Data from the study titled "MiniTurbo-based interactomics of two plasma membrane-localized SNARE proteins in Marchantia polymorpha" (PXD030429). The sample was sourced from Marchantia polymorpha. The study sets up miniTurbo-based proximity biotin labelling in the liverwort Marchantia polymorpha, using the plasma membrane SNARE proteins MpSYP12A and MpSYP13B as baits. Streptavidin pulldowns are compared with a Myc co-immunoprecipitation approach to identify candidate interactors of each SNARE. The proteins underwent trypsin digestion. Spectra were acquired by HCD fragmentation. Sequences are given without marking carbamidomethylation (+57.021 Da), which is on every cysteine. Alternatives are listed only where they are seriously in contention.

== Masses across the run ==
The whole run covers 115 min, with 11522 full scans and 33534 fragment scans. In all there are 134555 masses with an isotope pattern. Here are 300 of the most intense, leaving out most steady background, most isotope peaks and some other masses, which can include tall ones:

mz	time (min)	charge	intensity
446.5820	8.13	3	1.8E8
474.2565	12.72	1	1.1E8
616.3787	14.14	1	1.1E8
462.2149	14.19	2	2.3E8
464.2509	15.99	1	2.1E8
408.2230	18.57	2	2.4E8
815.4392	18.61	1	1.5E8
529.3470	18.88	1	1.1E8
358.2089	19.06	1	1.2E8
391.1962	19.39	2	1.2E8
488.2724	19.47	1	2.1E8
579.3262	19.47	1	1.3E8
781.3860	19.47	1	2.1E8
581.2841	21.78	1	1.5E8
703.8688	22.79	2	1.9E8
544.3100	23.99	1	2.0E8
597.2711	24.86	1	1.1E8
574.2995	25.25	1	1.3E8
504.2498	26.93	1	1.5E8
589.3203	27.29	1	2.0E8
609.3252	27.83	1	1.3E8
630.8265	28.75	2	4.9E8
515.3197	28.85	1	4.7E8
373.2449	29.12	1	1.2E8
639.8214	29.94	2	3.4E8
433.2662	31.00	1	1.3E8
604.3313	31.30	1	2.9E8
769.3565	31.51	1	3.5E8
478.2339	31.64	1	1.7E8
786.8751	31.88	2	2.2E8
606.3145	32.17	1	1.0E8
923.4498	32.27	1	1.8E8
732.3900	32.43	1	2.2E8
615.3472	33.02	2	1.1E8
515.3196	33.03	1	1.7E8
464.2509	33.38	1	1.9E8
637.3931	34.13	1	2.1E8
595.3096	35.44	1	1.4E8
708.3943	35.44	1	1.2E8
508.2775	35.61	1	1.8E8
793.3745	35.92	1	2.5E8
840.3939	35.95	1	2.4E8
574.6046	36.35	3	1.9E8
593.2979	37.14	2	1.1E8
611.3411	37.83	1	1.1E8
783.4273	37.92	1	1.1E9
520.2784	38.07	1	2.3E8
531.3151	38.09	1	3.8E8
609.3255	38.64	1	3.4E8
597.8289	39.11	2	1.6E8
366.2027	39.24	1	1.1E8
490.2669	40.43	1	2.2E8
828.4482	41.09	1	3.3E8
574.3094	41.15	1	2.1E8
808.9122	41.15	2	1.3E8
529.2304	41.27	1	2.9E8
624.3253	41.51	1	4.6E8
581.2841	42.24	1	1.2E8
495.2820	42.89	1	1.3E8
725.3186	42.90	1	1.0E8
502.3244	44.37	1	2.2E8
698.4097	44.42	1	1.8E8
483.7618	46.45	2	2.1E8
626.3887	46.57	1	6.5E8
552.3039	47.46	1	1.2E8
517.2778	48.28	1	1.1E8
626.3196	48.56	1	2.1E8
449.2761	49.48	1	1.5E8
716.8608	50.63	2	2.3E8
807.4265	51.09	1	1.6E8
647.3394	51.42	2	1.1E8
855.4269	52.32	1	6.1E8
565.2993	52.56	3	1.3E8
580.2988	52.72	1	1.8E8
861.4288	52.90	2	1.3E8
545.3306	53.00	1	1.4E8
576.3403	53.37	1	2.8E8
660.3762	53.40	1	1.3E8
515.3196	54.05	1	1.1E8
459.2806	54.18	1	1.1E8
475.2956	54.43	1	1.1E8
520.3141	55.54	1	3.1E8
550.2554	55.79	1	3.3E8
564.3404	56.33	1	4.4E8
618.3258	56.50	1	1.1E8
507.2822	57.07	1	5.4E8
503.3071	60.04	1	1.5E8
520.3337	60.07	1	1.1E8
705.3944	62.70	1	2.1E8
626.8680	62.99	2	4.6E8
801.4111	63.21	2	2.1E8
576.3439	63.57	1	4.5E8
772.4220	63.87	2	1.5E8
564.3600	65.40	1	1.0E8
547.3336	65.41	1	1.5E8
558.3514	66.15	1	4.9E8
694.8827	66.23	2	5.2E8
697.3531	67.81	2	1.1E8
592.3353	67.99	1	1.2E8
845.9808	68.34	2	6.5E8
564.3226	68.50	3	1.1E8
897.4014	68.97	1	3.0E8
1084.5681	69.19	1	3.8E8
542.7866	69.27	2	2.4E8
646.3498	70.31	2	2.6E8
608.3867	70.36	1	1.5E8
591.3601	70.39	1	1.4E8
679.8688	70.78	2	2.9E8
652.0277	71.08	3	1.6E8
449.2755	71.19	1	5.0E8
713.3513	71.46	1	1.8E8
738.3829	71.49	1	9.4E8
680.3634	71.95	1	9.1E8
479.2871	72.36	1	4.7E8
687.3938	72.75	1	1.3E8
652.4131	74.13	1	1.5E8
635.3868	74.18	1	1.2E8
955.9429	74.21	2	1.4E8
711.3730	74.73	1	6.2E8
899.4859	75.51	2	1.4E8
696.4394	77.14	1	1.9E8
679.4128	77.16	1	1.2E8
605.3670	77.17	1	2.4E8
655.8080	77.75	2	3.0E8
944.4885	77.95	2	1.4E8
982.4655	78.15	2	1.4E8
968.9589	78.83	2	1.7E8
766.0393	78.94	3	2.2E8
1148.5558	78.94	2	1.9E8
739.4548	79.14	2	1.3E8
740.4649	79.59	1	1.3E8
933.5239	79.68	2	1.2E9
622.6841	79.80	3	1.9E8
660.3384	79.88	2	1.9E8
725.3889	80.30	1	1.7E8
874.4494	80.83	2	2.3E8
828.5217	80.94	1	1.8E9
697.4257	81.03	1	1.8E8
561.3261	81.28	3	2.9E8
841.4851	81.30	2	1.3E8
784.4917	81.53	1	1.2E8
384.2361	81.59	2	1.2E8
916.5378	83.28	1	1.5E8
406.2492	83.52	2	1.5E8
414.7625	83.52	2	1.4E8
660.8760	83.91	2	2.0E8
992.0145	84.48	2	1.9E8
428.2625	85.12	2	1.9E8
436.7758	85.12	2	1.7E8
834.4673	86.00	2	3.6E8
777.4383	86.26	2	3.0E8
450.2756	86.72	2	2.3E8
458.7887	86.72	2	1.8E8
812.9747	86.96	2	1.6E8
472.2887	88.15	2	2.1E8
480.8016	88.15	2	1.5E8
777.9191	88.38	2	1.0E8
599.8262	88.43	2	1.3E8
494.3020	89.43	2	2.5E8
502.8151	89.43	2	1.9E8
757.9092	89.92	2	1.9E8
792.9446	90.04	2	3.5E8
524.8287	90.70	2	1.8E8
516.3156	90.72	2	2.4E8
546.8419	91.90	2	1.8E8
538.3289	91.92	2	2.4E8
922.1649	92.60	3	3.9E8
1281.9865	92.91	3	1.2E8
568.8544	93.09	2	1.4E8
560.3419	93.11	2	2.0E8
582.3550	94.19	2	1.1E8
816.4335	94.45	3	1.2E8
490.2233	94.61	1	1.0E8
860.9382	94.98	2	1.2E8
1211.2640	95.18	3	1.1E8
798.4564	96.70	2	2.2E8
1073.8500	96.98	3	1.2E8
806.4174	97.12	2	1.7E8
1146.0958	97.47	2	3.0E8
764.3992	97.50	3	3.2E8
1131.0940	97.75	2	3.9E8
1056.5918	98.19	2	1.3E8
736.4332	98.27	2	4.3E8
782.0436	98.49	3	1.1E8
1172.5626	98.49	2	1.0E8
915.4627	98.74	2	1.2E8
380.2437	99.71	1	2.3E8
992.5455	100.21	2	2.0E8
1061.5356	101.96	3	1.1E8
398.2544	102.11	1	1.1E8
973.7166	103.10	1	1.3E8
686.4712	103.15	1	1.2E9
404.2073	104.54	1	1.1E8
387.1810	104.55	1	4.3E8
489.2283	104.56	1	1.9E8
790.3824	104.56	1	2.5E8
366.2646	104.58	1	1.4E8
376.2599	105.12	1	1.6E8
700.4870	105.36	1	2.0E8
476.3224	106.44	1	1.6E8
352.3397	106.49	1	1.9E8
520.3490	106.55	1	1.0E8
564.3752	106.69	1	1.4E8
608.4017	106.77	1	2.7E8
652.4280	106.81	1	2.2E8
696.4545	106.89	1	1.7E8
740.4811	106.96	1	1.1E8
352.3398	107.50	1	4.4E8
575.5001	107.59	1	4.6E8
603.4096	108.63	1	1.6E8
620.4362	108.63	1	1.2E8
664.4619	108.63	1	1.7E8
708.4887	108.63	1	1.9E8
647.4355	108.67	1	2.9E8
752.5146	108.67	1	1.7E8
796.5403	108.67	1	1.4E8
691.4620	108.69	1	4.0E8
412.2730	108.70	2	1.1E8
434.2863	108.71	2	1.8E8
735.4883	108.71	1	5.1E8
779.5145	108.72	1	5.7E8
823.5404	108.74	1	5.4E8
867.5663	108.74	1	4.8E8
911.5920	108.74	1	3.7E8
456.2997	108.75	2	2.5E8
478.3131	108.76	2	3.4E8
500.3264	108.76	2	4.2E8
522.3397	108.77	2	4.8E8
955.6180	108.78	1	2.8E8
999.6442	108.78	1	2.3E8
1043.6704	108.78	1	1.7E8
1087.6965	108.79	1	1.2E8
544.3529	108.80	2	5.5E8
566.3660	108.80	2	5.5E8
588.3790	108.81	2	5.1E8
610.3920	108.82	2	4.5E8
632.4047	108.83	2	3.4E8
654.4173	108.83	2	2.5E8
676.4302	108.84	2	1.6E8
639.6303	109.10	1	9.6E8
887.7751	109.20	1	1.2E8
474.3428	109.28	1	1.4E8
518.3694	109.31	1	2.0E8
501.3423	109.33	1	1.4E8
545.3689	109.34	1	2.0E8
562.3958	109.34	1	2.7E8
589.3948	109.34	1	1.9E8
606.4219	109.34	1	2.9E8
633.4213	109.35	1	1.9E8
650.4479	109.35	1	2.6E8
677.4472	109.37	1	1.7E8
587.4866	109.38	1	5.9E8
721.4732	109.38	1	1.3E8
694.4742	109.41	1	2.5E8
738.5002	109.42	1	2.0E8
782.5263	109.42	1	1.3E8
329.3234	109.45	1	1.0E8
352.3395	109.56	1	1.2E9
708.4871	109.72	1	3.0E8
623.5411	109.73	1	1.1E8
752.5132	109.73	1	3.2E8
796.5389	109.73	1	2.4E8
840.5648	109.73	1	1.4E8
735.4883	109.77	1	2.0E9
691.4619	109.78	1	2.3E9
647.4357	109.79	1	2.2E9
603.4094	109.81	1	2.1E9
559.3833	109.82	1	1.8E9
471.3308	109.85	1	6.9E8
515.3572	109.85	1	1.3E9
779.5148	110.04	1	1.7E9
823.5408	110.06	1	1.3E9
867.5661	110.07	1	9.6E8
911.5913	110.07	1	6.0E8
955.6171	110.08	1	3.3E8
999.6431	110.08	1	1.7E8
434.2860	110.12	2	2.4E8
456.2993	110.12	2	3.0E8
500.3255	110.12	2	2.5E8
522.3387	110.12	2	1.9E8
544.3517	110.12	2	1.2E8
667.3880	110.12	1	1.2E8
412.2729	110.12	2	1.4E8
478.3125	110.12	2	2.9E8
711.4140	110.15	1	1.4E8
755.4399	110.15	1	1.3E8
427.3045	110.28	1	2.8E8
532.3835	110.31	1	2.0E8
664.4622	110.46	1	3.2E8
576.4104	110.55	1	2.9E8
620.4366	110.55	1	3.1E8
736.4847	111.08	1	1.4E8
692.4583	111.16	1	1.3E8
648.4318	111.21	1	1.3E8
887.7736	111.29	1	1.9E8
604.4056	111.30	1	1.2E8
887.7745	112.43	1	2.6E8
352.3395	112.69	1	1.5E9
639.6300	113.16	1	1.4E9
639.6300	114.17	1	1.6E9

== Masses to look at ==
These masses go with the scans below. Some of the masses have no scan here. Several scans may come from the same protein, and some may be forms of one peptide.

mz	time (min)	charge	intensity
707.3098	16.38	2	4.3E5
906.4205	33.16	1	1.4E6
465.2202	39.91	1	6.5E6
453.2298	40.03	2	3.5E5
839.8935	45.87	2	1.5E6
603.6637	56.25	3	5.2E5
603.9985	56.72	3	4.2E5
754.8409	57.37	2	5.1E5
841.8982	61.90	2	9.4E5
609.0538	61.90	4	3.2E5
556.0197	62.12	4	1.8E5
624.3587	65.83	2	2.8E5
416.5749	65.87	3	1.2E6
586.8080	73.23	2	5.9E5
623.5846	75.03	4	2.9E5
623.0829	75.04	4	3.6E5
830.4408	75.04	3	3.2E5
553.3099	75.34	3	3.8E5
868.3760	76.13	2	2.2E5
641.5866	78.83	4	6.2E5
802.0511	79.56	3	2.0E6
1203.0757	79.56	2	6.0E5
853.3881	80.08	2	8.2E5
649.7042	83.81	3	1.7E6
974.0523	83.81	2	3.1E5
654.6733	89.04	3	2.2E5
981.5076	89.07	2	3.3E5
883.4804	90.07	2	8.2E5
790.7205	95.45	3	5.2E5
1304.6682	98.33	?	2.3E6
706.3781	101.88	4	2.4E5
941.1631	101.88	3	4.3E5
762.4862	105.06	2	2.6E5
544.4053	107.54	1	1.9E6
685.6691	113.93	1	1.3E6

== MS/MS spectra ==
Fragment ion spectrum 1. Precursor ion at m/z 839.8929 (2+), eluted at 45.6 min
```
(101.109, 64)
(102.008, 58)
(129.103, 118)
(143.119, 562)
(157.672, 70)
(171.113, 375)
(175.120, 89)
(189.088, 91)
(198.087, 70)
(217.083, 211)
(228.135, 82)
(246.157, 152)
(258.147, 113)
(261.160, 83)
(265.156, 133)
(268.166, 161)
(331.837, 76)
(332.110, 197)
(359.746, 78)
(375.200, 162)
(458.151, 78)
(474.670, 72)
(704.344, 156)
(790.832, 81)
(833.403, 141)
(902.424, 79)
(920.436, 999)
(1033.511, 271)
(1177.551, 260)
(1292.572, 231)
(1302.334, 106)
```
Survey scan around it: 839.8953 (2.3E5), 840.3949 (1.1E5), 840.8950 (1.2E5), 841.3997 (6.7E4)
First choice: AVSEDGSISEETVEAR
P(correct): 99%
Protein: Golgi to ER traffic protein 4 homolog (AXG93_154s1640, A0A176VII4)
Annotated peaks: 143.119 a2 | 171.113 b2 | 175.120 y1 | 189.088 internal SE-28 | 217.083 internal SE | 246.157 y2 | 258.147 b3 | 332.110 internal SED | 375.200 y3 | 704.344 y6 | 833.403 y7 | 902.424 y8-18 | 920.436 y8 | 1033.511 y9 | 1177.551 y11 | 1292.572 y12

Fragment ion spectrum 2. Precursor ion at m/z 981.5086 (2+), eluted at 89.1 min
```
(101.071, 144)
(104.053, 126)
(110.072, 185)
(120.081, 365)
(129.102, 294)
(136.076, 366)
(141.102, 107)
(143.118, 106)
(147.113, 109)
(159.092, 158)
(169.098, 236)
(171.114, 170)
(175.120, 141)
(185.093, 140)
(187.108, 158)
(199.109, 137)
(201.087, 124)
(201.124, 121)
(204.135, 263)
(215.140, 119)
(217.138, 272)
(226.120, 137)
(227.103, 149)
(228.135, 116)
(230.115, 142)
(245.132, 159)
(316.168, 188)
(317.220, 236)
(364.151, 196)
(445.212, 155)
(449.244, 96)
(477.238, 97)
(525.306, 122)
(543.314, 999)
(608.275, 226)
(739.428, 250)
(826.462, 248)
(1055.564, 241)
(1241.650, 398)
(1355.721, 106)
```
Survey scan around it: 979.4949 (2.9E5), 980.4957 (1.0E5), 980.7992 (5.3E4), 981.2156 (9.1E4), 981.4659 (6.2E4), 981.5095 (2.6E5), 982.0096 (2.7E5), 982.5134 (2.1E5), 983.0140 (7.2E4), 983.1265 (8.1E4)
First choice: MLAEYIWTQSPVPELGK
P(correct): 99%
Protein: Golgi to ER traffic protein 4 homolog (AXG93_154s1640, A0A176VII4)
Annotated peaks: 101.071 Imm-Q | 104.053 Imm-M | 129.102 y1-18 | 136.076 Imm-Y | 143.118 internal LG-28 | 147.113 y1 | 159.092 Imm-W | 171.114 internal LG | 185.093 internal SP | 187.108 y2-17 | 199.109 internal PE-28 | 201.087 internal AE | 204.135 y2 | 217.138 a2 | 227.103 internal PE | 230.115 internal TQ | 245.132 b2 | 316.168 b3 | 317.220 y3 | 364.151 internal AEY | 445.212 b4 | 477.238 internal LAEY | 525.306 y5-18 | 543.314 y5 | 608.275 b5 | 739.428 y7 | 826.462 y8 | 1055.564 y10 | 1241.650 y11

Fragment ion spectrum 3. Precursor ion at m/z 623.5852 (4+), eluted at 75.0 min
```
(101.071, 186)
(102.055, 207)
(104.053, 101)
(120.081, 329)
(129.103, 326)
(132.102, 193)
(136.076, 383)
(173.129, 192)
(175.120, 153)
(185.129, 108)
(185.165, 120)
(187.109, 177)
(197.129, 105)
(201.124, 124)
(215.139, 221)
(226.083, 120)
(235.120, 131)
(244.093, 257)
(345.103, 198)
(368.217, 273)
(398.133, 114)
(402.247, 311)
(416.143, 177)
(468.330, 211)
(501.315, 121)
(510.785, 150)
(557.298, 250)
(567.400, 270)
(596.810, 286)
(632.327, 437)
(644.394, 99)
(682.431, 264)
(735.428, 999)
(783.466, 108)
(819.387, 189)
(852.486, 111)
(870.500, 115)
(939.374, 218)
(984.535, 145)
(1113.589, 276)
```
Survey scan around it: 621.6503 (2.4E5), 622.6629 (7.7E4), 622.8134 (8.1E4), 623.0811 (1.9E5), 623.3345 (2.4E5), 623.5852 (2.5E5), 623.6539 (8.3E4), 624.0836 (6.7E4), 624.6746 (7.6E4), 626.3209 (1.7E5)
First choice: RVVIVDTSNEIAGDGDIPHVGIGR isolated at M+2
P(correct): 99%
Protein: AAA+ ATPase domain-containing protein (Mp_5g22990, A0AAF6BLB7)
Annotated peaks: 102.055 Imm-E | 120.081 b2-17^2 | 175.120 y1 | 185.129 internal IA | 226.083 internal NE-18 | 235.120 internal PH | 244.093 internal NE | 345.103 internal GDGD | 368.217 y7^2 | 402.247 y4 | 468.330 b4 | 501.315 y5 | 510.785 y10^2 | 557.298 b10^2 | 567.400 b5 | 596.810 y12^2 | 632.327 y13^2 | 682.431 b6 | 735.428 y7 | 783.466 b7 | 852.486 b8-18 | 870.500 b8 | 1113.589 b10

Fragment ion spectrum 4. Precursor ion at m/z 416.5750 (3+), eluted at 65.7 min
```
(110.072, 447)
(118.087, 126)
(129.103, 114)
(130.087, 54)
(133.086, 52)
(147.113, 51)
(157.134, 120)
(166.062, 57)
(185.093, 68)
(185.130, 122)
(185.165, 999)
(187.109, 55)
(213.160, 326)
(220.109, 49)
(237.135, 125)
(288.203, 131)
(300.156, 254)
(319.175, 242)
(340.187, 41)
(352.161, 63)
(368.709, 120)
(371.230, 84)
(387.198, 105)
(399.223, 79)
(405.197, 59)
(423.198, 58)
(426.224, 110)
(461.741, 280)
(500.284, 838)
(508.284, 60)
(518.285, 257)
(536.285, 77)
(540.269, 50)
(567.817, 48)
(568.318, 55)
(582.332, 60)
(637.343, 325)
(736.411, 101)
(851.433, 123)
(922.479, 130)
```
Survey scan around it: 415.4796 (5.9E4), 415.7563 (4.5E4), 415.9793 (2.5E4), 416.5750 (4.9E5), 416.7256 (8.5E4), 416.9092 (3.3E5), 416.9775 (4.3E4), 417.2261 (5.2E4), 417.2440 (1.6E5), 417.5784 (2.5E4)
First choice: IVLADVHPDRL
P(correct): 99%
Protein: Enoyl reductase (ER) domain-containing protein (AXG93_2528s2020, A0A176WPT1)
Annotated peaks: 110.072 Imm-H | 157.134 internal LA-28 | 185.130 internal LA | 185.165 a2 | 213.160 b2 | 237.135 internal VH | 288.203 y2 | 300.156 internal LAD | 319.175 y5^2 | 352.161 internal DVH | 368.709 y6^2 | 399.223 internal VLAD | 423.198 internal ADVH | 426.224 y7^2 | 461.741 y8^2 | 500.284 y4 | 518.285 y9^2 | 567.817 y10^2 | 568.318 y10^2 13C | 637.343 y5 | 736.411 y6 | 851.433 y7 | 922.479 y8

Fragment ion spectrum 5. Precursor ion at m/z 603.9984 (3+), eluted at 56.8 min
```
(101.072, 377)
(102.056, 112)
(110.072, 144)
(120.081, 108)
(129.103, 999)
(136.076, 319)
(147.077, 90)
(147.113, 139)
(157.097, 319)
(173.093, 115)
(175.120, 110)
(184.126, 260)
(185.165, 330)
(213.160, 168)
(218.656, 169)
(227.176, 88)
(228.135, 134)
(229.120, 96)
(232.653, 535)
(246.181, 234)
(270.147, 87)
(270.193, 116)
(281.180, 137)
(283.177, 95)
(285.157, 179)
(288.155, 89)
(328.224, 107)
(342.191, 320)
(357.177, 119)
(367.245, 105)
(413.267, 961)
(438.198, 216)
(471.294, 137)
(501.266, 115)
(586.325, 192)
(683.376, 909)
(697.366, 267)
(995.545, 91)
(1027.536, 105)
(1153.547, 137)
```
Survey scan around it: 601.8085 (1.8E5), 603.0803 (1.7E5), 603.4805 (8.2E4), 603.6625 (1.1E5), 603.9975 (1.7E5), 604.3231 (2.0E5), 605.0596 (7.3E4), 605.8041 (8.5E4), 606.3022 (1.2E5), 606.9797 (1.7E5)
First choice: GVQVEIKTDGVPPQDVK isolated at M+1
P(correct): 90%
Protein: Uncharacterized protein (Mp_3g19350, A0AAF6B2I9)
Annotated peaks: 101.072 Imm-Q | 102.056 Imm-E | 129.103 a2 | 147.113 y1 | 157.097 b2 | 246.181 y2 | 285.157 b3 | 342.191 y6^2 | 357.177 internal QVE | 438.198 internal PPQD | 586.325 y5 | 683.376 y6 | 1027.536 b10

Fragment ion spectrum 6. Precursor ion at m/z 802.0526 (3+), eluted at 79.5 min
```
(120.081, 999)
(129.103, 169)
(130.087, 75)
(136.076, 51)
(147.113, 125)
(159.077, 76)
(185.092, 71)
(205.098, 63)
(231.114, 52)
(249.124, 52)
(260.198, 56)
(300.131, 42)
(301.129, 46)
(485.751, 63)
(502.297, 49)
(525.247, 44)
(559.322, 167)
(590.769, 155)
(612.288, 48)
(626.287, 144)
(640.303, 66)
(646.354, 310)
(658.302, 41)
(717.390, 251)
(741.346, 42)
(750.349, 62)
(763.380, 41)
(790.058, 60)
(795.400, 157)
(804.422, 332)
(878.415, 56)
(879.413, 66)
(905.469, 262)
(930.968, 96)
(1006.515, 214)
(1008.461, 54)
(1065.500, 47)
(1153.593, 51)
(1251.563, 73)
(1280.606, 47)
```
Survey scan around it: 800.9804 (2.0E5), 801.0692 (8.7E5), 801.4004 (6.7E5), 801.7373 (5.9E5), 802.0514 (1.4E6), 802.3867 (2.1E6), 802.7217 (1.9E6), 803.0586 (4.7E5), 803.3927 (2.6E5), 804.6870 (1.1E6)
First choice: FGFNQKDVEDAFTTSASGGNAIK
P(correct): 99%
Protein: Enoyl reductase (ER) domain-containing protein (AXG93_2528s2020, A0A176WPT1)
Annotated peaks: 120.081 Imm-F | 129.103 y1-18 | 130.087 y1-17 | 147.113 y1 | 159.077 internal SA | 205.098 b2 | 231.114 internal FT-18 | 249.124 internal FT | 260.198 y2 | 300.131 internal GGNA | 502.297 y5 | 559.322 y6 | 590.769 b10^2 | 626.287 b11^2 | 646.354 y7 | 717.390 y8 | 741.346 b13-18^2 | 750.349 b13^2 | 804.422 y9 | 905.469 y10 | 1006.515 y11 | 1065.500 b9 | 1153.593 y12 | 1251.563 b11

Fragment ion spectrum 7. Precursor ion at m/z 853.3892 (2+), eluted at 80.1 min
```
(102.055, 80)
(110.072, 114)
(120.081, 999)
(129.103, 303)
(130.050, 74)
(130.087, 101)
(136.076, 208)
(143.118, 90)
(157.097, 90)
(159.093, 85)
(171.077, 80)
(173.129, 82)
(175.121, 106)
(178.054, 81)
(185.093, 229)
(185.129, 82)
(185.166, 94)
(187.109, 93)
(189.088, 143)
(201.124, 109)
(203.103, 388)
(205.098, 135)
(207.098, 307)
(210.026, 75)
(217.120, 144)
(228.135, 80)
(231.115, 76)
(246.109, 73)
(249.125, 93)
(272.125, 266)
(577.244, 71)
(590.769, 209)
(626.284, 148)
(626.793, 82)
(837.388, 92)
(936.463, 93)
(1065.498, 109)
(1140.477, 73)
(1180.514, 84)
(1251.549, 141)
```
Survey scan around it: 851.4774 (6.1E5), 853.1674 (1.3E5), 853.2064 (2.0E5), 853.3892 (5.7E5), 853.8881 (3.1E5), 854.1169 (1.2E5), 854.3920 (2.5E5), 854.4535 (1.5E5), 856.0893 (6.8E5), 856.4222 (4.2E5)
Against scan 6, this peptide measures about 698.37 Da lighter. Shared peaks include scan 6's b2, b9, b10^2, b11 and b11^2. Shifted by that mass: scan 6's y10 to 207.098 (y2 here).
First choice: FGFNQKDVEDAFTTS
P(correct): 99%
Protein: Enoyl reductase (ER) domain-containing protein (AXG93_2528s2020, A0A176WPT1)
Annotated peaks: 102.055 Imm-E | 120.081 Imm-F | 185.093 internal TT-18 | 189.088 y2-18 | 203.103 internal TT | 205.098 b2 | 207.098 y2 | 249.125 internal FT | 577.244 b5-17 | 590.769 b10^2 | 626.284 b11^2 | 837.388 b7 | 936.463 b8 | 1065.498 b9 | 1180.514 b10 | 1251.549 b11

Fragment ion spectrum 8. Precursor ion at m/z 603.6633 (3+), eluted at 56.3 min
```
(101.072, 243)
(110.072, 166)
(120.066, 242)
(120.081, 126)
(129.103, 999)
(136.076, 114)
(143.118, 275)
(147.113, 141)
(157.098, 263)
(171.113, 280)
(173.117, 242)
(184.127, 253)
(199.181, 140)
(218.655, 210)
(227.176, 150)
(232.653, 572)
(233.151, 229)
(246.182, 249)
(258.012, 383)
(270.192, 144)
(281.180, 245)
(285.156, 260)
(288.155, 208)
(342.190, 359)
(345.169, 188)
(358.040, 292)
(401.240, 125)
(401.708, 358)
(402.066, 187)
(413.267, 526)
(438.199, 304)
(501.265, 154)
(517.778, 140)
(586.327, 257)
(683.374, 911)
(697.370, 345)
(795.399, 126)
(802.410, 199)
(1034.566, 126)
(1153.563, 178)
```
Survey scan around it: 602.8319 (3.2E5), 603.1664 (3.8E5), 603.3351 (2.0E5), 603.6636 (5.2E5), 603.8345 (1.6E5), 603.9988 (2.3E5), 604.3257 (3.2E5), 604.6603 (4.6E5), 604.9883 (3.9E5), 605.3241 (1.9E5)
First choice: GVQVEIKTDGVPPQDVK
P(correct): 90%
Protein: Uncharacterized protein (Mp_3g19350, A0AAF6B2I9)
Annotated peaks: 101.072 Imm-Q | 129.103 a2 | 147.113 y1 | 157.098 b2 | 246.182 y2 | 285.156 b3 | 342.190 y6^2 | 438.199 internal PPQD | 683.374 y6

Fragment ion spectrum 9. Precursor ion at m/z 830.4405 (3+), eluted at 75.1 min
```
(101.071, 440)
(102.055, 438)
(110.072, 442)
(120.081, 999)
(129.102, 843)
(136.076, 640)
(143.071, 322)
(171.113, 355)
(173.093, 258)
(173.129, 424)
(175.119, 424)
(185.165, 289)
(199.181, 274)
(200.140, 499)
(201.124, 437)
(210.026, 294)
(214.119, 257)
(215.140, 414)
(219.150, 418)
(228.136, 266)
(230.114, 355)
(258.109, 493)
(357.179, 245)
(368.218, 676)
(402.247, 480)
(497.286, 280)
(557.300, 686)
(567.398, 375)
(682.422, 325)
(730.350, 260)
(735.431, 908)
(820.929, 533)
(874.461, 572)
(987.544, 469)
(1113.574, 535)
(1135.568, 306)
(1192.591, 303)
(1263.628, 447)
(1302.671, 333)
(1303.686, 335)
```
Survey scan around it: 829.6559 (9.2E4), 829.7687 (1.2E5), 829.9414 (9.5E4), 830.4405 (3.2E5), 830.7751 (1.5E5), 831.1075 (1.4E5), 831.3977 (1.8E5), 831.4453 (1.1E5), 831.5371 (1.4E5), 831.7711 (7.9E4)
First choice: RVVIVDTSNEIAGDGDIPHVGIGR
P(correct): 90%
Protein: AAA+ ATPase domain-containing protein (Mp_5g22990, A0AAF6BLB7)
Annotated peaks: 102.055 Imm-E | 110.072 Imm-H | 120.081 b2-17^2 | 175.119 y1 | 228.136 internal GIG | 357.179 internal NEI | 368.218 y7^2 | 402.247 y4 | 557.300 b10^2 | 567.398 b5 | 682.422 b6 | 735.431 y7 | 1113.574 b10 | 1135.568 y11 | 1192.591 y12 | 1263.628 y13

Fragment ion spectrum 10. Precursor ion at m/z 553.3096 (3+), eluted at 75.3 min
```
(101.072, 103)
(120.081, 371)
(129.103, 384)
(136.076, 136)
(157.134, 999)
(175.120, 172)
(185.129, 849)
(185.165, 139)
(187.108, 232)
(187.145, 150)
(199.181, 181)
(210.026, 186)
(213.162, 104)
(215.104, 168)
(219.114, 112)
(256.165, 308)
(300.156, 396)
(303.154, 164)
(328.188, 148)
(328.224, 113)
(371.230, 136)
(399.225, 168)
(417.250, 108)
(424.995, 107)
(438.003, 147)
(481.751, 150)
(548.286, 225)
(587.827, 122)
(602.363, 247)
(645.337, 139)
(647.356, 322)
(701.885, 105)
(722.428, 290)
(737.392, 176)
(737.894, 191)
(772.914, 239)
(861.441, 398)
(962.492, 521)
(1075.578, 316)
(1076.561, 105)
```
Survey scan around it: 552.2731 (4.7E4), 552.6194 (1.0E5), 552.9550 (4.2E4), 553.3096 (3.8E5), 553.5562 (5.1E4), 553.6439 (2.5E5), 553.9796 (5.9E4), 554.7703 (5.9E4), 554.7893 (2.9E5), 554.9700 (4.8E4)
First choice: LAALDVLTGSDGEIRK
P(correct): 99%
Protein: Peroxidase (AXG93_2632s1070, A0A176VWY9)
Annotated peaks: 129.103 y1-18 | 157.134 a2 | 185.129 b2 | 185.165 internal VL-28 | 187.108 internal DV-28 | 213.162 internal VL | 215.104 internal DV | 256.165 b3 | 300.156 internal ALD | 328.188 internal LDV | 371.230 internal VLTG | 399.225 internal ALDV | 481.751 y9^2 | 587.827 y11^2 | 602.363 y5 | 645.337 y12^2 | 701.885 y13^2 | 737.392 y14^2 | 737.894 y14^2 13C | 772.914 y15^2 | 861.441 y8 | 962.492 y9 | 1075.578 y10

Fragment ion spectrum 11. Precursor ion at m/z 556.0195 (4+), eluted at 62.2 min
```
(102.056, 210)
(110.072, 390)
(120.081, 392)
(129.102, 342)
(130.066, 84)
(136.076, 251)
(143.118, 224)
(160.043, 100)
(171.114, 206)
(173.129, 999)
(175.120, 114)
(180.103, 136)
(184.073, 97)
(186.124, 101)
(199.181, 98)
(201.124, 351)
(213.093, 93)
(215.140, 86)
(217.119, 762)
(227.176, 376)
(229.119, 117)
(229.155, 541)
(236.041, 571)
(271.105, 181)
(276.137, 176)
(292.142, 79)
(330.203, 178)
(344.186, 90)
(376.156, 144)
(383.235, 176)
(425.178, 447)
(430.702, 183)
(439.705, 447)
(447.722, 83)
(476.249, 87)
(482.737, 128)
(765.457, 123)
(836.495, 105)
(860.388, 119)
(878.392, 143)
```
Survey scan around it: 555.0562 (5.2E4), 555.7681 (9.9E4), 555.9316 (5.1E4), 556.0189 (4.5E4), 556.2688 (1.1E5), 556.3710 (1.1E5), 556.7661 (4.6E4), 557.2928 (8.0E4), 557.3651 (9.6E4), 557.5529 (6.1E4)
First choice: unknown

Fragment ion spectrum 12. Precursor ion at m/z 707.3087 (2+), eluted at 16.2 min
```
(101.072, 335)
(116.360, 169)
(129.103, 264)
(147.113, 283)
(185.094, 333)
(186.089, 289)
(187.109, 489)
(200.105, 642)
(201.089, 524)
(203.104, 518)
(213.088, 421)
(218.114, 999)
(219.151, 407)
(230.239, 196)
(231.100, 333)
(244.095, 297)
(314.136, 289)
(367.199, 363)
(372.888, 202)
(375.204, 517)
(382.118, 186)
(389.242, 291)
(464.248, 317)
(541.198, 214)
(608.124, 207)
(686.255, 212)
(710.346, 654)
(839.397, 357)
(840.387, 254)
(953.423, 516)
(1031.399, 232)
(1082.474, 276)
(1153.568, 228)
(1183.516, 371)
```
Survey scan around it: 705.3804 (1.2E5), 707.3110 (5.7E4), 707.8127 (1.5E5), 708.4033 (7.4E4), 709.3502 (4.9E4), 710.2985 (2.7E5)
First choice: ETTENESANAGYK
P(correct): 99%
Protein: Photosystem II protein D1 (psbA, P06402)
Annotated peaks: 129.103 y1-18 | 147.113 y1 | 203.104 a2 | 213.088 b2-18 | 231.100 b2 | 314.136 b3-18 | 367.199 y3 | 686.255 b6-18 | 710.346 y7 | 839.397 y8 | 953.423 y9 | 1082.474 y10 | 1183.516 y11

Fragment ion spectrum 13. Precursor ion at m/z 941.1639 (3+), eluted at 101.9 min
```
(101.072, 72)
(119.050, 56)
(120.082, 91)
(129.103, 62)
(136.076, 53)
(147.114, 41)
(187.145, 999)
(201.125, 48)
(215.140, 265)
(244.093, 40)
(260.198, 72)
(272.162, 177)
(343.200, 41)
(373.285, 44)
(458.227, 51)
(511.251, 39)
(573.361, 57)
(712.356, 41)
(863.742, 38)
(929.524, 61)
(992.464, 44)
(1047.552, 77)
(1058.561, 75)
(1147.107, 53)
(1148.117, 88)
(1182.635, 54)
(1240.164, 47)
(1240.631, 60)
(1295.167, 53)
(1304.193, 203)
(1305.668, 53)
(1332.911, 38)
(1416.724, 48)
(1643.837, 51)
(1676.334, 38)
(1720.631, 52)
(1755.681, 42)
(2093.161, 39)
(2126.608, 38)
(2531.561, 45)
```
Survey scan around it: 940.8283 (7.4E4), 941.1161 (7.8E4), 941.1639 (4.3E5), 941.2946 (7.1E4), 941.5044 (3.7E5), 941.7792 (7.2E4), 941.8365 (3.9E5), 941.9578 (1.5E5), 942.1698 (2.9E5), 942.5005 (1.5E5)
First choice: TLGADATVLVTHNIEDIEQEVAEILK
P(correct): 90%
Protein: Enoyl reductase (ER) domain-containing protein (AXG93_2528s2020, A0A176WPT1)
Annotated peaks: 101.072 Imm-Q | 129.103 y1-18 | 147.114 y1 | 187.145 y3^2 | 201.125 internal TV | 215.140 b2 | 244.093 internal GAD | 260.198 y2 | 272.162 b3 | 343.200 b4 | 373.285 y3 | 458.227 b5 | 511.251 b6-18 | 573.361 y5 | 929.524 y8 | 1058.561 y9 | 1147.107 y20^2 | 1182.635 y21^2 | 1240.164 y22^2 | 1295.167 y24-18^2 | 1304.193 y24^2 | 2093.161 y18

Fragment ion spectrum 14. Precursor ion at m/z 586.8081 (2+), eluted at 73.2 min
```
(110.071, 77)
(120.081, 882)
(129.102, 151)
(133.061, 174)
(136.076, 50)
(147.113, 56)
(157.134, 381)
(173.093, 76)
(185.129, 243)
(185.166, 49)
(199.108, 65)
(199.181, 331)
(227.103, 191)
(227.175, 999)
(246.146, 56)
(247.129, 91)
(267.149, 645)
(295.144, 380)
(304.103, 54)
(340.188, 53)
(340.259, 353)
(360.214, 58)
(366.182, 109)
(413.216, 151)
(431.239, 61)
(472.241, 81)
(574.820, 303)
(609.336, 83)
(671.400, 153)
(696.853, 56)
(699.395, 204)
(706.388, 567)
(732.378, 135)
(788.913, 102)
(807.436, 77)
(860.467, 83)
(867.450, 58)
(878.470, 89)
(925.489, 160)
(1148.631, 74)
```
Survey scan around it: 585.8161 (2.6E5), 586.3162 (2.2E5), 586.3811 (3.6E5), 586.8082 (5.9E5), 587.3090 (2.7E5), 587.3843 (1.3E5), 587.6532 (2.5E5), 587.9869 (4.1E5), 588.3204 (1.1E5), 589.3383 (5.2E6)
First choice: FFATPPVHGSL
P(correct): 99%
Protein: Enoyl reductase (ER) domain-containing protein (AXG93_2528s2020, A0A176WPT1)
Annotated peaks: 110.071 Imm-H | 120.081 Imm-F | 267.149 a2 | 295.144 b2 | 366.182 b3 | 413.216 y4 | 431.239 internal PPVH | 609.336 y6 | 706.388 y7 | 807.436 y8 | 860.467 y9-18 | 878.470 y9

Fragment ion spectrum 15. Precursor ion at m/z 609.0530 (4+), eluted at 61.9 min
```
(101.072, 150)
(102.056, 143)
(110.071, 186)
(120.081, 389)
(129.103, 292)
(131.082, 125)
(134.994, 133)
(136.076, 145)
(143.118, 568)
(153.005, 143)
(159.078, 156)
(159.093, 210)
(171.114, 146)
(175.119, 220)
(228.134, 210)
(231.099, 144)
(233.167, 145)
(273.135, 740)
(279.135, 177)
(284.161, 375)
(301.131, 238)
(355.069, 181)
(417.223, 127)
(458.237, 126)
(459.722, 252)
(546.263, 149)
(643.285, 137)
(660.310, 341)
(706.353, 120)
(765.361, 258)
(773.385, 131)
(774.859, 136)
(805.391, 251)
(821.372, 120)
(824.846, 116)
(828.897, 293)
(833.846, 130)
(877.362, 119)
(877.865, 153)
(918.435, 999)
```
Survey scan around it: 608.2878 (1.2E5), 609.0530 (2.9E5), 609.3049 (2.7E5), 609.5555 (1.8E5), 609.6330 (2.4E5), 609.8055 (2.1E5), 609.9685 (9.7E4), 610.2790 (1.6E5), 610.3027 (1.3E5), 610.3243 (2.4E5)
First choice: FLQQTHLHQDPDSLLNENGAR
P(correct): 90%
Protein: DnaJ homologue subfamily C GRV2/DNAJC13 N-terminal domain-containing protein (AXG93_857s1430, A0A176WCD4)
Annotated peaks: 101.072 Imm-Q | 102.056 Imm-E | 110.071 Imm-H | 120.081 Imm-F | 175.119 y1 | 233.167 a2 | 417.223 y4 | 546.263 y5 | 643.285 y6-17 | 660.310 y6 | 765.361 b13-18^2 | 773.385 y7 | 774.859 y14-17^2

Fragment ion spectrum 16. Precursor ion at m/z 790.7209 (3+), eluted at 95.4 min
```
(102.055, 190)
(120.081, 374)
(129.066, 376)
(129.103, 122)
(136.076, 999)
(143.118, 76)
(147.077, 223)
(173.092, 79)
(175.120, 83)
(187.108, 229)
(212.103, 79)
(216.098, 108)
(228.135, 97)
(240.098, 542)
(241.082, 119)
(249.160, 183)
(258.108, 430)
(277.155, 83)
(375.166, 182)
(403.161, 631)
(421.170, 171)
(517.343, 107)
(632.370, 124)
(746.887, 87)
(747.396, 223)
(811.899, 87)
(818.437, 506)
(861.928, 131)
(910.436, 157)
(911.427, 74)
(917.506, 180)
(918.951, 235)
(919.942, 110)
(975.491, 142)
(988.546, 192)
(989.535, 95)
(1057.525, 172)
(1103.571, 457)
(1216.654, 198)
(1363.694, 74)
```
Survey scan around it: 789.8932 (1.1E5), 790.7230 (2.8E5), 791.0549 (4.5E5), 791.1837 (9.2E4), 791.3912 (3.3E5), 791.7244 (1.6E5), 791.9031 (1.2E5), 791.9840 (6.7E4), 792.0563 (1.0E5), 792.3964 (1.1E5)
First choice: EQYLNTEEFIDAVADDLKTR
P(correct): 99%
Protein: isocitrate dehydrogenase (NADP(+)) (Mp_4g09210, A0AAF6B807)
Annotated peaks: 102.055 a1 | 120.081 Imm-F | 136.076 Imm-Y | 175.120 y1 | 216.098 internal NT | 228.135 internal LN | 240.098 b2-18 | 241.082 b2-17 | 249.160 internal YL-28 | 258.108 b2 | 277.155 internal YL | 403.161 b3-18 | 421.170 b3 | 517.343 y4 | 632.370 y5 | 746.887 y13^2 | 747.396 y6 | 818.437 y7 | 861.928 y15^2 | 910.436 y16-17^2 | 917.506 y8 | 918.951 y16^2 | 975.491 y17^2 | 988.546 y9 | 1103.571 y10 | 1216.654 y11

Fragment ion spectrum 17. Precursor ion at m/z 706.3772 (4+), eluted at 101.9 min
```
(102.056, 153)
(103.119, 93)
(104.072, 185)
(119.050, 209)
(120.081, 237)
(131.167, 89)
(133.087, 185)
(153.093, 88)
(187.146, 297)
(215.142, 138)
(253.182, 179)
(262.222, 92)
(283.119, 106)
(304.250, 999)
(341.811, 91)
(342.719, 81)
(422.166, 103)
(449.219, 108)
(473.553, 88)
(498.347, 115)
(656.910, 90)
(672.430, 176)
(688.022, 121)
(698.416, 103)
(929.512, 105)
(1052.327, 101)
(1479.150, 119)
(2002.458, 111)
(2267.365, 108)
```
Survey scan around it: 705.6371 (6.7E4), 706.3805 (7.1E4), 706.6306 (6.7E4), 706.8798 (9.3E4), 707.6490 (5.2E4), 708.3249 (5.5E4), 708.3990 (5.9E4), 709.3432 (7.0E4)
First choice: TLGADATVLVTHNIEDIEQEVAEILK isolated at M+1
P(correct): 60%
Protein: Enoyl reductase (ER) domain-containing protein (AXG93_2528s2020, A0A176WPT1), if the peptide is right
Annotated peaks: 102.056 Imm-E | 187.146 y3^2 | 215.142 b2 | 672.430 y6

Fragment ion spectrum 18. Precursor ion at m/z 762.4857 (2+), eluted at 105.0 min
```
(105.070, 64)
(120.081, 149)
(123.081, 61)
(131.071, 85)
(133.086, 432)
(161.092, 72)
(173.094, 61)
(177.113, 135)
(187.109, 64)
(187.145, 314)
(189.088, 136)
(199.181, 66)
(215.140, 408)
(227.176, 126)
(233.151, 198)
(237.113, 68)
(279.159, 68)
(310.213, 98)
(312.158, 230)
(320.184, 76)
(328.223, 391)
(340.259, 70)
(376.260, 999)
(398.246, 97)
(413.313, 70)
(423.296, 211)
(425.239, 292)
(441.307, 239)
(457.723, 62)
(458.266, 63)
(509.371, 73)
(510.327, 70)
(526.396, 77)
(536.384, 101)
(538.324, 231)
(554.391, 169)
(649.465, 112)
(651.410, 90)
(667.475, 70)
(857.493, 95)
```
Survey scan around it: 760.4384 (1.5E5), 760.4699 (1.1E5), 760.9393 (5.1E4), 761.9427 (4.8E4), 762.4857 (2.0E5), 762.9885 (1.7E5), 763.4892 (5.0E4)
First choice: TLLLLLPVDLLSTL
P(correct): 99%
Protein: DnaJ homologue subfamily C GRV2/DNAJC13 N-terminal domain-containing protein (AXG93_857s1430, A0A176WCD4)
Annotated peaks: 187.145 a2 | 215.140 b2 | 233.151 y2 | 310.213 b3-18 | 312.158 internal PVD | 320.184 y3 | 328.223 b3 | 340.259 internal LLL | 413.313 a4 | 423.296 b4-18 | 425.239 internal LPVD | 441.307 b4 | 526.396 a5 | 536.384 b5-18 | 538.324 internal PVDLL | 554.391 b5 | 649.465 b6-18 | 667.475 b6 | 857.493 y8

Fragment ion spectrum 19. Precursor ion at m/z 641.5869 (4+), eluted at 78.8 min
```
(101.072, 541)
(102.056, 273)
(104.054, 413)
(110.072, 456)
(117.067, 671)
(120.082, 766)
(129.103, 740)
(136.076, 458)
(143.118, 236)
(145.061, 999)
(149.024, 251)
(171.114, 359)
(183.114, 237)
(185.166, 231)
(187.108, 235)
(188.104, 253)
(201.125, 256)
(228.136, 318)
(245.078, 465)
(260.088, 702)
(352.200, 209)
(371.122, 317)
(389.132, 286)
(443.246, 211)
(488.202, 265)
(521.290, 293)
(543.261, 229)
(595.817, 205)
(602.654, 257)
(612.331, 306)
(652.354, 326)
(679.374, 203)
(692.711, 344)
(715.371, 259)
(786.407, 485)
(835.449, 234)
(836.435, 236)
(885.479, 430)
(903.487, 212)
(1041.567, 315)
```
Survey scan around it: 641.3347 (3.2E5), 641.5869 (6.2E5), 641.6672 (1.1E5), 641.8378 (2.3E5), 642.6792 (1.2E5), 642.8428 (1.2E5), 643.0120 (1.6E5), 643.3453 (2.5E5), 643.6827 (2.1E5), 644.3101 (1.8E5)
First choice: SGDEVIGVHSLNDVVGVVANDKNPK isolated at M+1
P(correct): 90%
Protein: DnaJ homologue subfamily C GRV2/DNAJC13 N-terminal domain-containing protein (AXG93_857s1430, A0A176WCD4)
Annotated peaks: 102.056 Imm-E | 110.072 Imm-H | 117.067 a2 | 129.103 y1-18 | 143.118 internal IG-28 | 145.061 b2 | 171.114 internal IG | 183.114 internal SL-18 | 201.125 internal SL | 228.136 internal LN | 245.078 internal DE | 260.088 b3 | 371.122 b4-18 | 389.132 b4 | 443.246 y8^2 | 488.202 b5 | 521.290 y10^2 | 602.654 y17^3 | 715.371 y6 | 786.407 y7 | 885.479 y8 | 903.487 y17^2 | 1041.567 y10

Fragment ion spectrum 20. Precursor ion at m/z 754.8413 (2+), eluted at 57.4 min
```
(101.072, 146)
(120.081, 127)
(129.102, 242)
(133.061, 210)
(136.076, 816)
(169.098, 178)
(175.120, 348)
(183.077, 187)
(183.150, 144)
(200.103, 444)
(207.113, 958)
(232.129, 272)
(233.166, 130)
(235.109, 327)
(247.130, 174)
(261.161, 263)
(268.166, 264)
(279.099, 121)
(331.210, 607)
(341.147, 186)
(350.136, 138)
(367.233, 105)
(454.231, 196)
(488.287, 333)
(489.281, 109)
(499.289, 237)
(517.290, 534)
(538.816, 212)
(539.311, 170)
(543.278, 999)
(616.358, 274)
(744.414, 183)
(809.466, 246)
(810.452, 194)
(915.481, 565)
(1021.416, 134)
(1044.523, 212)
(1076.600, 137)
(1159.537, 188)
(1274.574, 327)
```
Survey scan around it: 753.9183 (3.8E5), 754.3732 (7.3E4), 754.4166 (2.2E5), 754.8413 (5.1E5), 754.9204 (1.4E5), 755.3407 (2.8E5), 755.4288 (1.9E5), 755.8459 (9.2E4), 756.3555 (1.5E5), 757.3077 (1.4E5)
First choice: AYDDEGNQVWGVR
P(correct): 99%
Protein: Chromophore lyase CRL, chloroplastic (AXG93_1712s1180, A0A176VYS9)
Annotated peaks: 101.072 Imm-Q | 136.076 Imm-Y | 175.120 y1 | 207.113 a2 | 235.109 b2 | 279.099 internal YD | 331.210 y3 | 350.136 b3 | 517.290 y4 | 616.358 y5 | 744.414 y6 | 915.481 y8 | 1044.523 y9 | 1274.574 y11

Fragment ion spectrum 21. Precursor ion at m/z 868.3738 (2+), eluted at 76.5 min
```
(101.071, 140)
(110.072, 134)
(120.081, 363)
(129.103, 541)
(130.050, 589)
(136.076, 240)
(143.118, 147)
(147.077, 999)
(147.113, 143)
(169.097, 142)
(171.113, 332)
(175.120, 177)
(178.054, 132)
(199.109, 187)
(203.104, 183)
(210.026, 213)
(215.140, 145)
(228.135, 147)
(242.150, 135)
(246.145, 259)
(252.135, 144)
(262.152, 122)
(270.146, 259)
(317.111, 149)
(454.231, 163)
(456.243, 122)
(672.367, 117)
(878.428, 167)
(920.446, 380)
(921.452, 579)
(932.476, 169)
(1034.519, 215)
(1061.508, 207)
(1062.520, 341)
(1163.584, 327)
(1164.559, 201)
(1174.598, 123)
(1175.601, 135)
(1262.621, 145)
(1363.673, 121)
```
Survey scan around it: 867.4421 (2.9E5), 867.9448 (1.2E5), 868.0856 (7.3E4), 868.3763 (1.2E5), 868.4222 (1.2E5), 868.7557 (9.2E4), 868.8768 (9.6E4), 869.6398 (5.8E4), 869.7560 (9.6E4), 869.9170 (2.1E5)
First choice: no peptide assigned

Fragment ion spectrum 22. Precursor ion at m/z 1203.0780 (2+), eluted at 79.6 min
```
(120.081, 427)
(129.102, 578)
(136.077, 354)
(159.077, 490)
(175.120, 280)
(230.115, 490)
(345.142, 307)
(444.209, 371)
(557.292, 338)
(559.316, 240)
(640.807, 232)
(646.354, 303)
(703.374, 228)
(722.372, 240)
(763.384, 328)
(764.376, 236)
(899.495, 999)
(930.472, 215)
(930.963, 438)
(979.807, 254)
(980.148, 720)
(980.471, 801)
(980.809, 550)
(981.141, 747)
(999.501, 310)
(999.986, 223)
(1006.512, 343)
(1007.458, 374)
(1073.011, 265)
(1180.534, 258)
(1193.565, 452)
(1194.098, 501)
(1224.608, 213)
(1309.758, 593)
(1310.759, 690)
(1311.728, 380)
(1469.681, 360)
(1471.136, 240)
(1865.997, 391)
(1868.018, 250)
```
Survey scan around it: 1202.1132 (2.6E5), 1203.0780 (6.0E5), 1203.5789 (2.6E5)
First choice: FGFNQKDVEDAFTTSASGGNAIK isolated at M+1
P(correct): 60%
Protein: Enoyl reductase (ER) domain-containing protein (AXG93_2528s2020, A0A176WPT1), if the peptide is right
Annotated peaks: 120.081 Imm-F | 129.102 y1-18 | 559.316 y6 | 646.354 y7 | 722.372 b6 | 1006.512 y11 | 1180.534 b10 | 1193.565 prec-18^2 | 1224.608 y13

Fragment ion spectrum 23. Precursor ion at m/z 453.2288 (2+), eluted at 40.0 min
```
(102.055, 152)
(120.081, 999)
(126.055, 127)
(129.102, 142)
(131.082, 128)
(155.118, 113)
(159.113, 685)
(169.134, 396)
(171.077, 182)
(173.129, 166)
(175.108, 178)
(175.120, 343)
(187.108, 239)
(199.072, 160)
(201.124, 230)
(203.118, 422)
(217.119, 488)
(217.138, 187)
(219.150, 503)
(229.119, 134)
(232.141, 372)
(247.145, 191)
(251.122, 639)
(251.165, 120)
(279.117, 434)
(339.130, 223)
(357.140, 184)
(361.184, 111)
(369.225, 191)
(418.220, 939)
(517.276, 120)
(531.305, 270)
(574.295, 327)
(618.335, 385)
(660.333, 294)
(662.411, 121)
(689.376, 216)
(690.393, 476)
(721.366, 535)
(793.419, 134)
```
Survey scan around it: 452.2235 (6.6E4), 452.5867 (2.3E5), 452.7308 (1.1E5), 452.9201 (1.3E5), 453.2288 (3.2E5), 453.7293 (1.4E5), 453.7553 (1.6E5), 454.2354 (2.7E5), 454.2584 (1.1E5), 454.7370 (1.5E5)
First choice: ESASIWGR
P(correct): 99%
Protein: Photosystem II protein D1 (psbA, P06402)
Annotated peaks: 102.055 a1 | 175.120 y1 | 199.072 b2-18 | 232.141 y2 | 357.140 b4-18 | 418.220 y3 | 531.305 y4 | 618.335 y5 | 689.376 y6

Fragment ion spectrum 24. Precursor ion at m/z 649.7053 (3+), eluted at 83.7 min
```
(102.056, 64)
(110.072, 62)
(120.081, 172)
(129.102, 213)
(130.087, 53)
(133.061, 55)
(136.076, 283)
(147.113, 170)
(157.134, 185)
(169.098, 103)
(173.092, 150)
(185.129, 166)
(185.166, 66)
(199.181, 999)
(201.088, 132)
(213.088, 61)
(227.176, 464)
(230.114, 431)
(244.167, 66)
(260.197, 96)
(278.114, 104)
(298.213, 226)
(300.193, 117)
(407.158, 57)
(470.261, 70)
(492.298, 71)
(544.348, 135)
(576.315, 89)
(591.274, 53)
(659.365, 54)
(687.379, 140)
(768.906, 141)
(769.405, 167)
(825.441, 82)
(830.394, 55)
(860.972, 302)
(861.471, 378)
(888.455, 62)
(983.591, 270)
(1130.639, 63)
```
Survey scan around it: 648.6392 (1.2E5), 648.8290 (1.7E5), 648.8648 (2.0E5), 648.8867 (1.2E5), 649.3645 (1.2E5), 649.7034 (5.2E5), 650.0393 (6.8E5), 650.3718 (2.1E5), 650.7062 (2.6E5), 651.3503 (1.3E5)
First choice: IIAIYNEFPKVDVGQIK
P(correct): 99%
Protein: Golgi to ER traffic protein 4 homolog (AXG93_154s1640, A0A176VII4)
Annotated peaks: 102.056 Imm-E | 120.081 Imm-F | 129.102 y1-18 | 130.087 y1-17 | 136.076 Imm-Y | 147.113 y1 | 157.134 internal IA-28 | 185.129 internal IA | 199.181 a2 | 227.176 b2 | 260.197 y2 | 278.114 internal YN | 298.213 b3 | 407.158 internal YNE | 492.298 y9^2 | 544.348 y5 | 687.379 y12^2 | 768.906 y13^2 | 769.405 y13^2 13C | 825.441 y14^2 | 860.972 y15^2 | 861.471 y15^2 13C | 983.591 y9

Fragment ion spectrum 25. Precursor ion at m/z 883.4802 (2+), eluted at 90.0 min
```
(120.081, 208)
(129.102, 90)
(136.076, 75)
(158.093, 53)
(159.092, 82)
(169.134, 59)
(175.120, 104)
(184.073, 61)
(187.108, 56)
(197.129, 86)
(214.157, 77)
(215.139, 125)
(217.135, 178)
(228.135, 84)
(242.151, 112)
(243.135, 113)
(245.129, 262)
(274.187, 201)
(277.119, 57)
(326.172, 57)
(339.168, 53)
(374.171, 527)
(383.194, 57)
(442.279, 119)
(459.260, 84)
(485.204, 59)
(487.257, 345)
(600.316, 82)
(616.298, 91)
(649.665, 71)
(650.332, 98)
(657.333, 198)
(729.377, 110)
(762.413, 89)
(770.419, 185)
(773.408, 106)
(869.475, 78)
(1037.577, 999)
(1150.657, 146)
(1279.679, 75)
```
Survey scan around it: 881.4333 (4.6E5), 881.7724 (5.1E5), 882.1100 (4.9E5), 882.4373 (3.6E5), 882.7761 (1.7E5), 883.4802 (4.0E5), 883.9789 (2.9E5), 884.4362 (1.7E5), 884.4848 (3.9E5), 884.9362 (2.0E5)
First choice: IEPFELPAVLGPNDVR
P(correct): 99%
Protein: Enoyl reductase (ER) domain-containing protein (AXG93_2528s2020, A0A176WPT1)
Annotated peaks: 120.081 Imm-F | 158.093 y1-17 | 175.120 y1 | 215.139 a2 | 217.135 internal PF-28 | 243.135 b2 | 245.129 internal PF | 274.187 y2 | 277.119 internal FE | 374.171 internal EPF | 459.260 a4 | 487.257 b4 | 600.316 y5 | 616.298 b5 | 657.333 y6 | 729.377 b6 | 762.413 y14^2 | 770.419 y7 | 869.475 y8 | 1037.577 y10 | 1150.657 y11

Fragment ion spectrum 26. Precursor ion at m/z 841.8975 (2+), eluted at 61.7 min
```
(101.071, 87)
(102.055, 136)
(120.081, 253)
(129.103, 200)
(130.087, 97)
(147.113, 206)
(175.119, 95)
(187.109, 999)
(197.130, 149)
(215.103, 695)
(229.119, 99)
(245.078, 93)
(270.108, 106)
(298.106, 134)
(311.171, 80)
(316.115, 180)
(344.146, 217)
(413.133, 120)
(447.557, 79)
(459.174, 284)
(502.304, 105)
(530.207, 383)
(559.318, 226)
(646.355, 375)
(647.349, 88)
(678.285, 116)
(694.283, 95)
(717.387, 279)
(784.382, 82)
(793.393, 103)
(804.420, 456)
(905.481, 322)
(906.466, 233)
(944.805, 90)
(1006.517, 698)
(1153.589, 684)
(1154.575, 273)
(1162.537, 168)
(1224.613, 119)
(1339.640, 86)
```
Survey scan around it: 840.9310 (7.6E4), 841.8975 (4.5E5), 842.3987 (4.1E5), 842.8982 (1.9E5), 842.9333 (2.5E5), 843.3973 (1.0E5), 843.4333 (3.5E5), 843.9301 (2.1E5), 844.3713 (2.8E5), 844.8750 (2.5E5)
Against scan 6, the neutral mass is about 721.36 Da lighter. The peaks in common include that scan's y5, y6, y7, y8, y9, y10, y11 and y12. Moved by the same mass: that scan's b9 to 344.146 (b3 here), b11 to 530.207 (b5 here).
First choice: DVEDAFTTSASGGNAIK
P(correct): 99%
Protein: Enoyl reductase (ER) domain-containing protein (AXG93_2528s2020, A0A176WPT1)
Annotated peaks: 102.055 Imm-E | 120.081 Imm-F | 129.103 y1-18 | 130.087 y1-17 | 147.113 y1 | 187.109 a2 | 215.103 b2 | 229.119 internal VE | 245.078 internal ED | 298.106 internal EDA-18 | 316.115 internal EDA | 344.146 b3 | 459.174 b4 | 502.304 y5 | 530.207 b5 | 559.318 y6 | 646.355 y7 | 717.387 y8 | 784.382 y16^2 | 804.420 y9 | 905.481 y10 | 1006.517 y11 | 1153.589 y12 | 1224.613 y13 | 1339.640 y14

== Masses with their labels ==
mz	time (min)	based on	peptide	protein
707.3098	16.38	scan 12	ETTENESANAGYK	psbA
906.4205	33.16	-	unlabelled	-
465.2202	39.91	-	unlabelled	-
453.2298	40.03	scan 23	ESASIWGR	psbA
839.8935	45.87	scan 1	AVSEDGSISEETVEAR	Golgi to ER traffic protein 4 homolog (A0A176VII4)
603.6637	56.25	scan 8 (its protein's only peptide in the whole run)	GVQVEIKTDGVPPQDVK	Uncharacterized protein (A0AAF6B2I9) (rests on one peptide)
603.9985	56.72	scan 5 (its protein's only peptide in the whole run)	GVQVEIKTDGVPPQDVK isolated at M+1	Uncharacterized protein (A0AAF6B2I9) (rests on one peptide)
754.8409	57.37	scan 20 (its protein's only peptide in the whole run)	AYDDEGNQVWGVR	Chromophore lyase CRL, chloroplastic (A0A176VYS9) (rests on one peptide)
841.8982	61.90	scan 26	DVEDAFTTSASGGNAIK	Enoyl reductase (ER) domain-containing protein (A0A176WPT1)
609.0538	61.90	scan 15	FLQQTHLHQDPDSLLNENGAR	DnaJ homologue subfamily C GRV2/DNAJC13 N-terminal domain-containing protein (A0A176WCD4)
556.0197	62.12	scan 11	unlabelled	-
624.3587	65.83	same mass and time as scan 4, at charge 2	IVLADVHPDRL	Enoyl reductase (ER) domain-containing protein (A0A176WPT1)
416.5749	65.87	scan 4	IVLADVHPDRL	Enoyl reductase (ER) domain-containing protein (A0A176WPT1)
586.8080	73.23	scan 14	FFATPPVHGSL	Enoyl reductase (ER) domain-containing protein (A0A176WPT1)
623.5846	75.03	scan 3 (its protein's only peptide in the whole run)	RVVIVDTSNEIAGDGDIPHVGIGR isolated at M+2	AAA+ ATPase domain-containing protein (A0AAF6BLB7) (rests on one peptide)
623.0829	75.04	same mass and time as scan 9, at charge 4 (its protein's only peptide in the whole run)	RVVIVDTSNEIAGDGDIPHVGIGR	AAA+ ATPase domain-containing protein (A0AAF6BLB7) (rests on one peptide)
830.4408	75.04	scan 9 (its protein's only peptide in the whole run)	RVVIVDTSNEIAGDGDIPHVGIGR	AAA+ ATPase domain-containing protein (A0AAF6BLB7) (rests on one peptide)
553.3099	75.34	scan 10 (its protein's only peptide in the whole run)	LAALDVLTGSDGEIRK	Peroxidase (A0A176VWY9) (rests on one peptide)
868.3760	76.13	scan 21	unlabelled	-
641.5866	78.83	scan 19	SGDEVIGVHSLNDVVGVVANDKNPK isolated at M+1	DnaJ homologue subfamily C GRV2/DNAJC13 N-terminal domain-containing protein (A0A176WCD4)
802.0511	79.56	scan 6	FGFNQKDVEDAFTTSASGGNAIK	Enoyl reductase (ER) domain-containing protein (A0A176WPT1)
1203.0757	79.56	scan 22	FGFNQKDVEDAFTTSASGGNAIK isolated at M+1 (uncertain)	Enoyl reductase (ER) domain-containing protein (A0A176WPT1), if the peptide is right
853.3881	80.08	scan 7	FGFNQKDVEDAFTTS	Enoyl reductase (ER) domain-containing protein (A0A176WPT1)
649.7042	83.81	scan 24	IIAIYNEFPKVDVGQIK	Golgi to ER traffic protein 4 homolog (A0A176VII4)
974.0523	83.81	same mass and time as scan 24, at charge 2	IIAIYNEFPKVDVGQIK	Golgi to ER traffic protein 4 homolog (A0A176VII4)
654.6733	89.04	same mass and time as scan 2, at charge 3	MLAEYIWTQSPVPELGK	Golgi to ER traffic protein 4 homolog (A0A176VII4)
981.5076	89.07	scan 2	MLAEYIWTQSPVPELGK	Golgi to ER traffic protein 4 homolog (A0A176VII4)
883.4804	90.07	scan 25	IEPFELPAVLGPNDVR	Enoyl reductase (ER) domain-containing protein (A0A176WPT1)
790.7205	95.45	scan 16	EQYLNTEEFIDAVADDLKTR	isocitrate dehydrogenase (NADP(+)) (A0AAF6B807)
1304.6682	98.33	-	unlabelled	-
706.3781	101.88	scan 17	TLGADATVLVTHNIEDIEQEVAEILK isolated at M+1 (uncertain)	Enoyl reductase (ER) domain-containing protein (A0A176WPT1), if the peptide is right
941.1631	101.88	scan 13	TLGADATVLVTHNIEDIEQEVAEILK	Enoyl reductase (ER) domain-containing protein (A0A176WPT1)
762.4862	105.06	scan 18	TLLLLLPVDLLSTL	DnaJ homologue subfamily C GRV2/DNAJC13 N-terminal domain-containing protein (A0A176WCD4)
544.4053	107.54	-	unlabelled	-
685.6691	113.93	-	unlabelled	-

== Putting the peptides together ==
- Scans 1, 2 and 24: 3 peptides of Golgi to ER traffic protein 4 homolog (AXG93_154s1640, A0A176VII4). These scans cover residues 93-125 and 158-174 of its 322 residues.
- Scans 4, 6, 7, 13, 14, 25 and 26: 7 peptides of Enoyl reductase (ER) domain-containing protein (AXG93_2528s2020, A0A176WPT1). These scans cover residues 34-49, 132-142, 213-223, 228-253 and 341-363 of its 368 residues. Scans 17 and 22 may belong here too.
- Scans 12 and 23: 2 peptides of Photosystem II protein D1 (psbA, P06402). These scans cover residues 9-16 and 226-238 of its 353 residues.
- Scans 15, 18 and 19: 3 peptides of DnaJ homologue subfamily C GRV2/DNAJC13 N-terminal domain-containing protein (AXG93_857s1430, A0A176WCD4). These scans cover residues 263-287, 1072-1092 and 1885-1898 of its 2974 residues.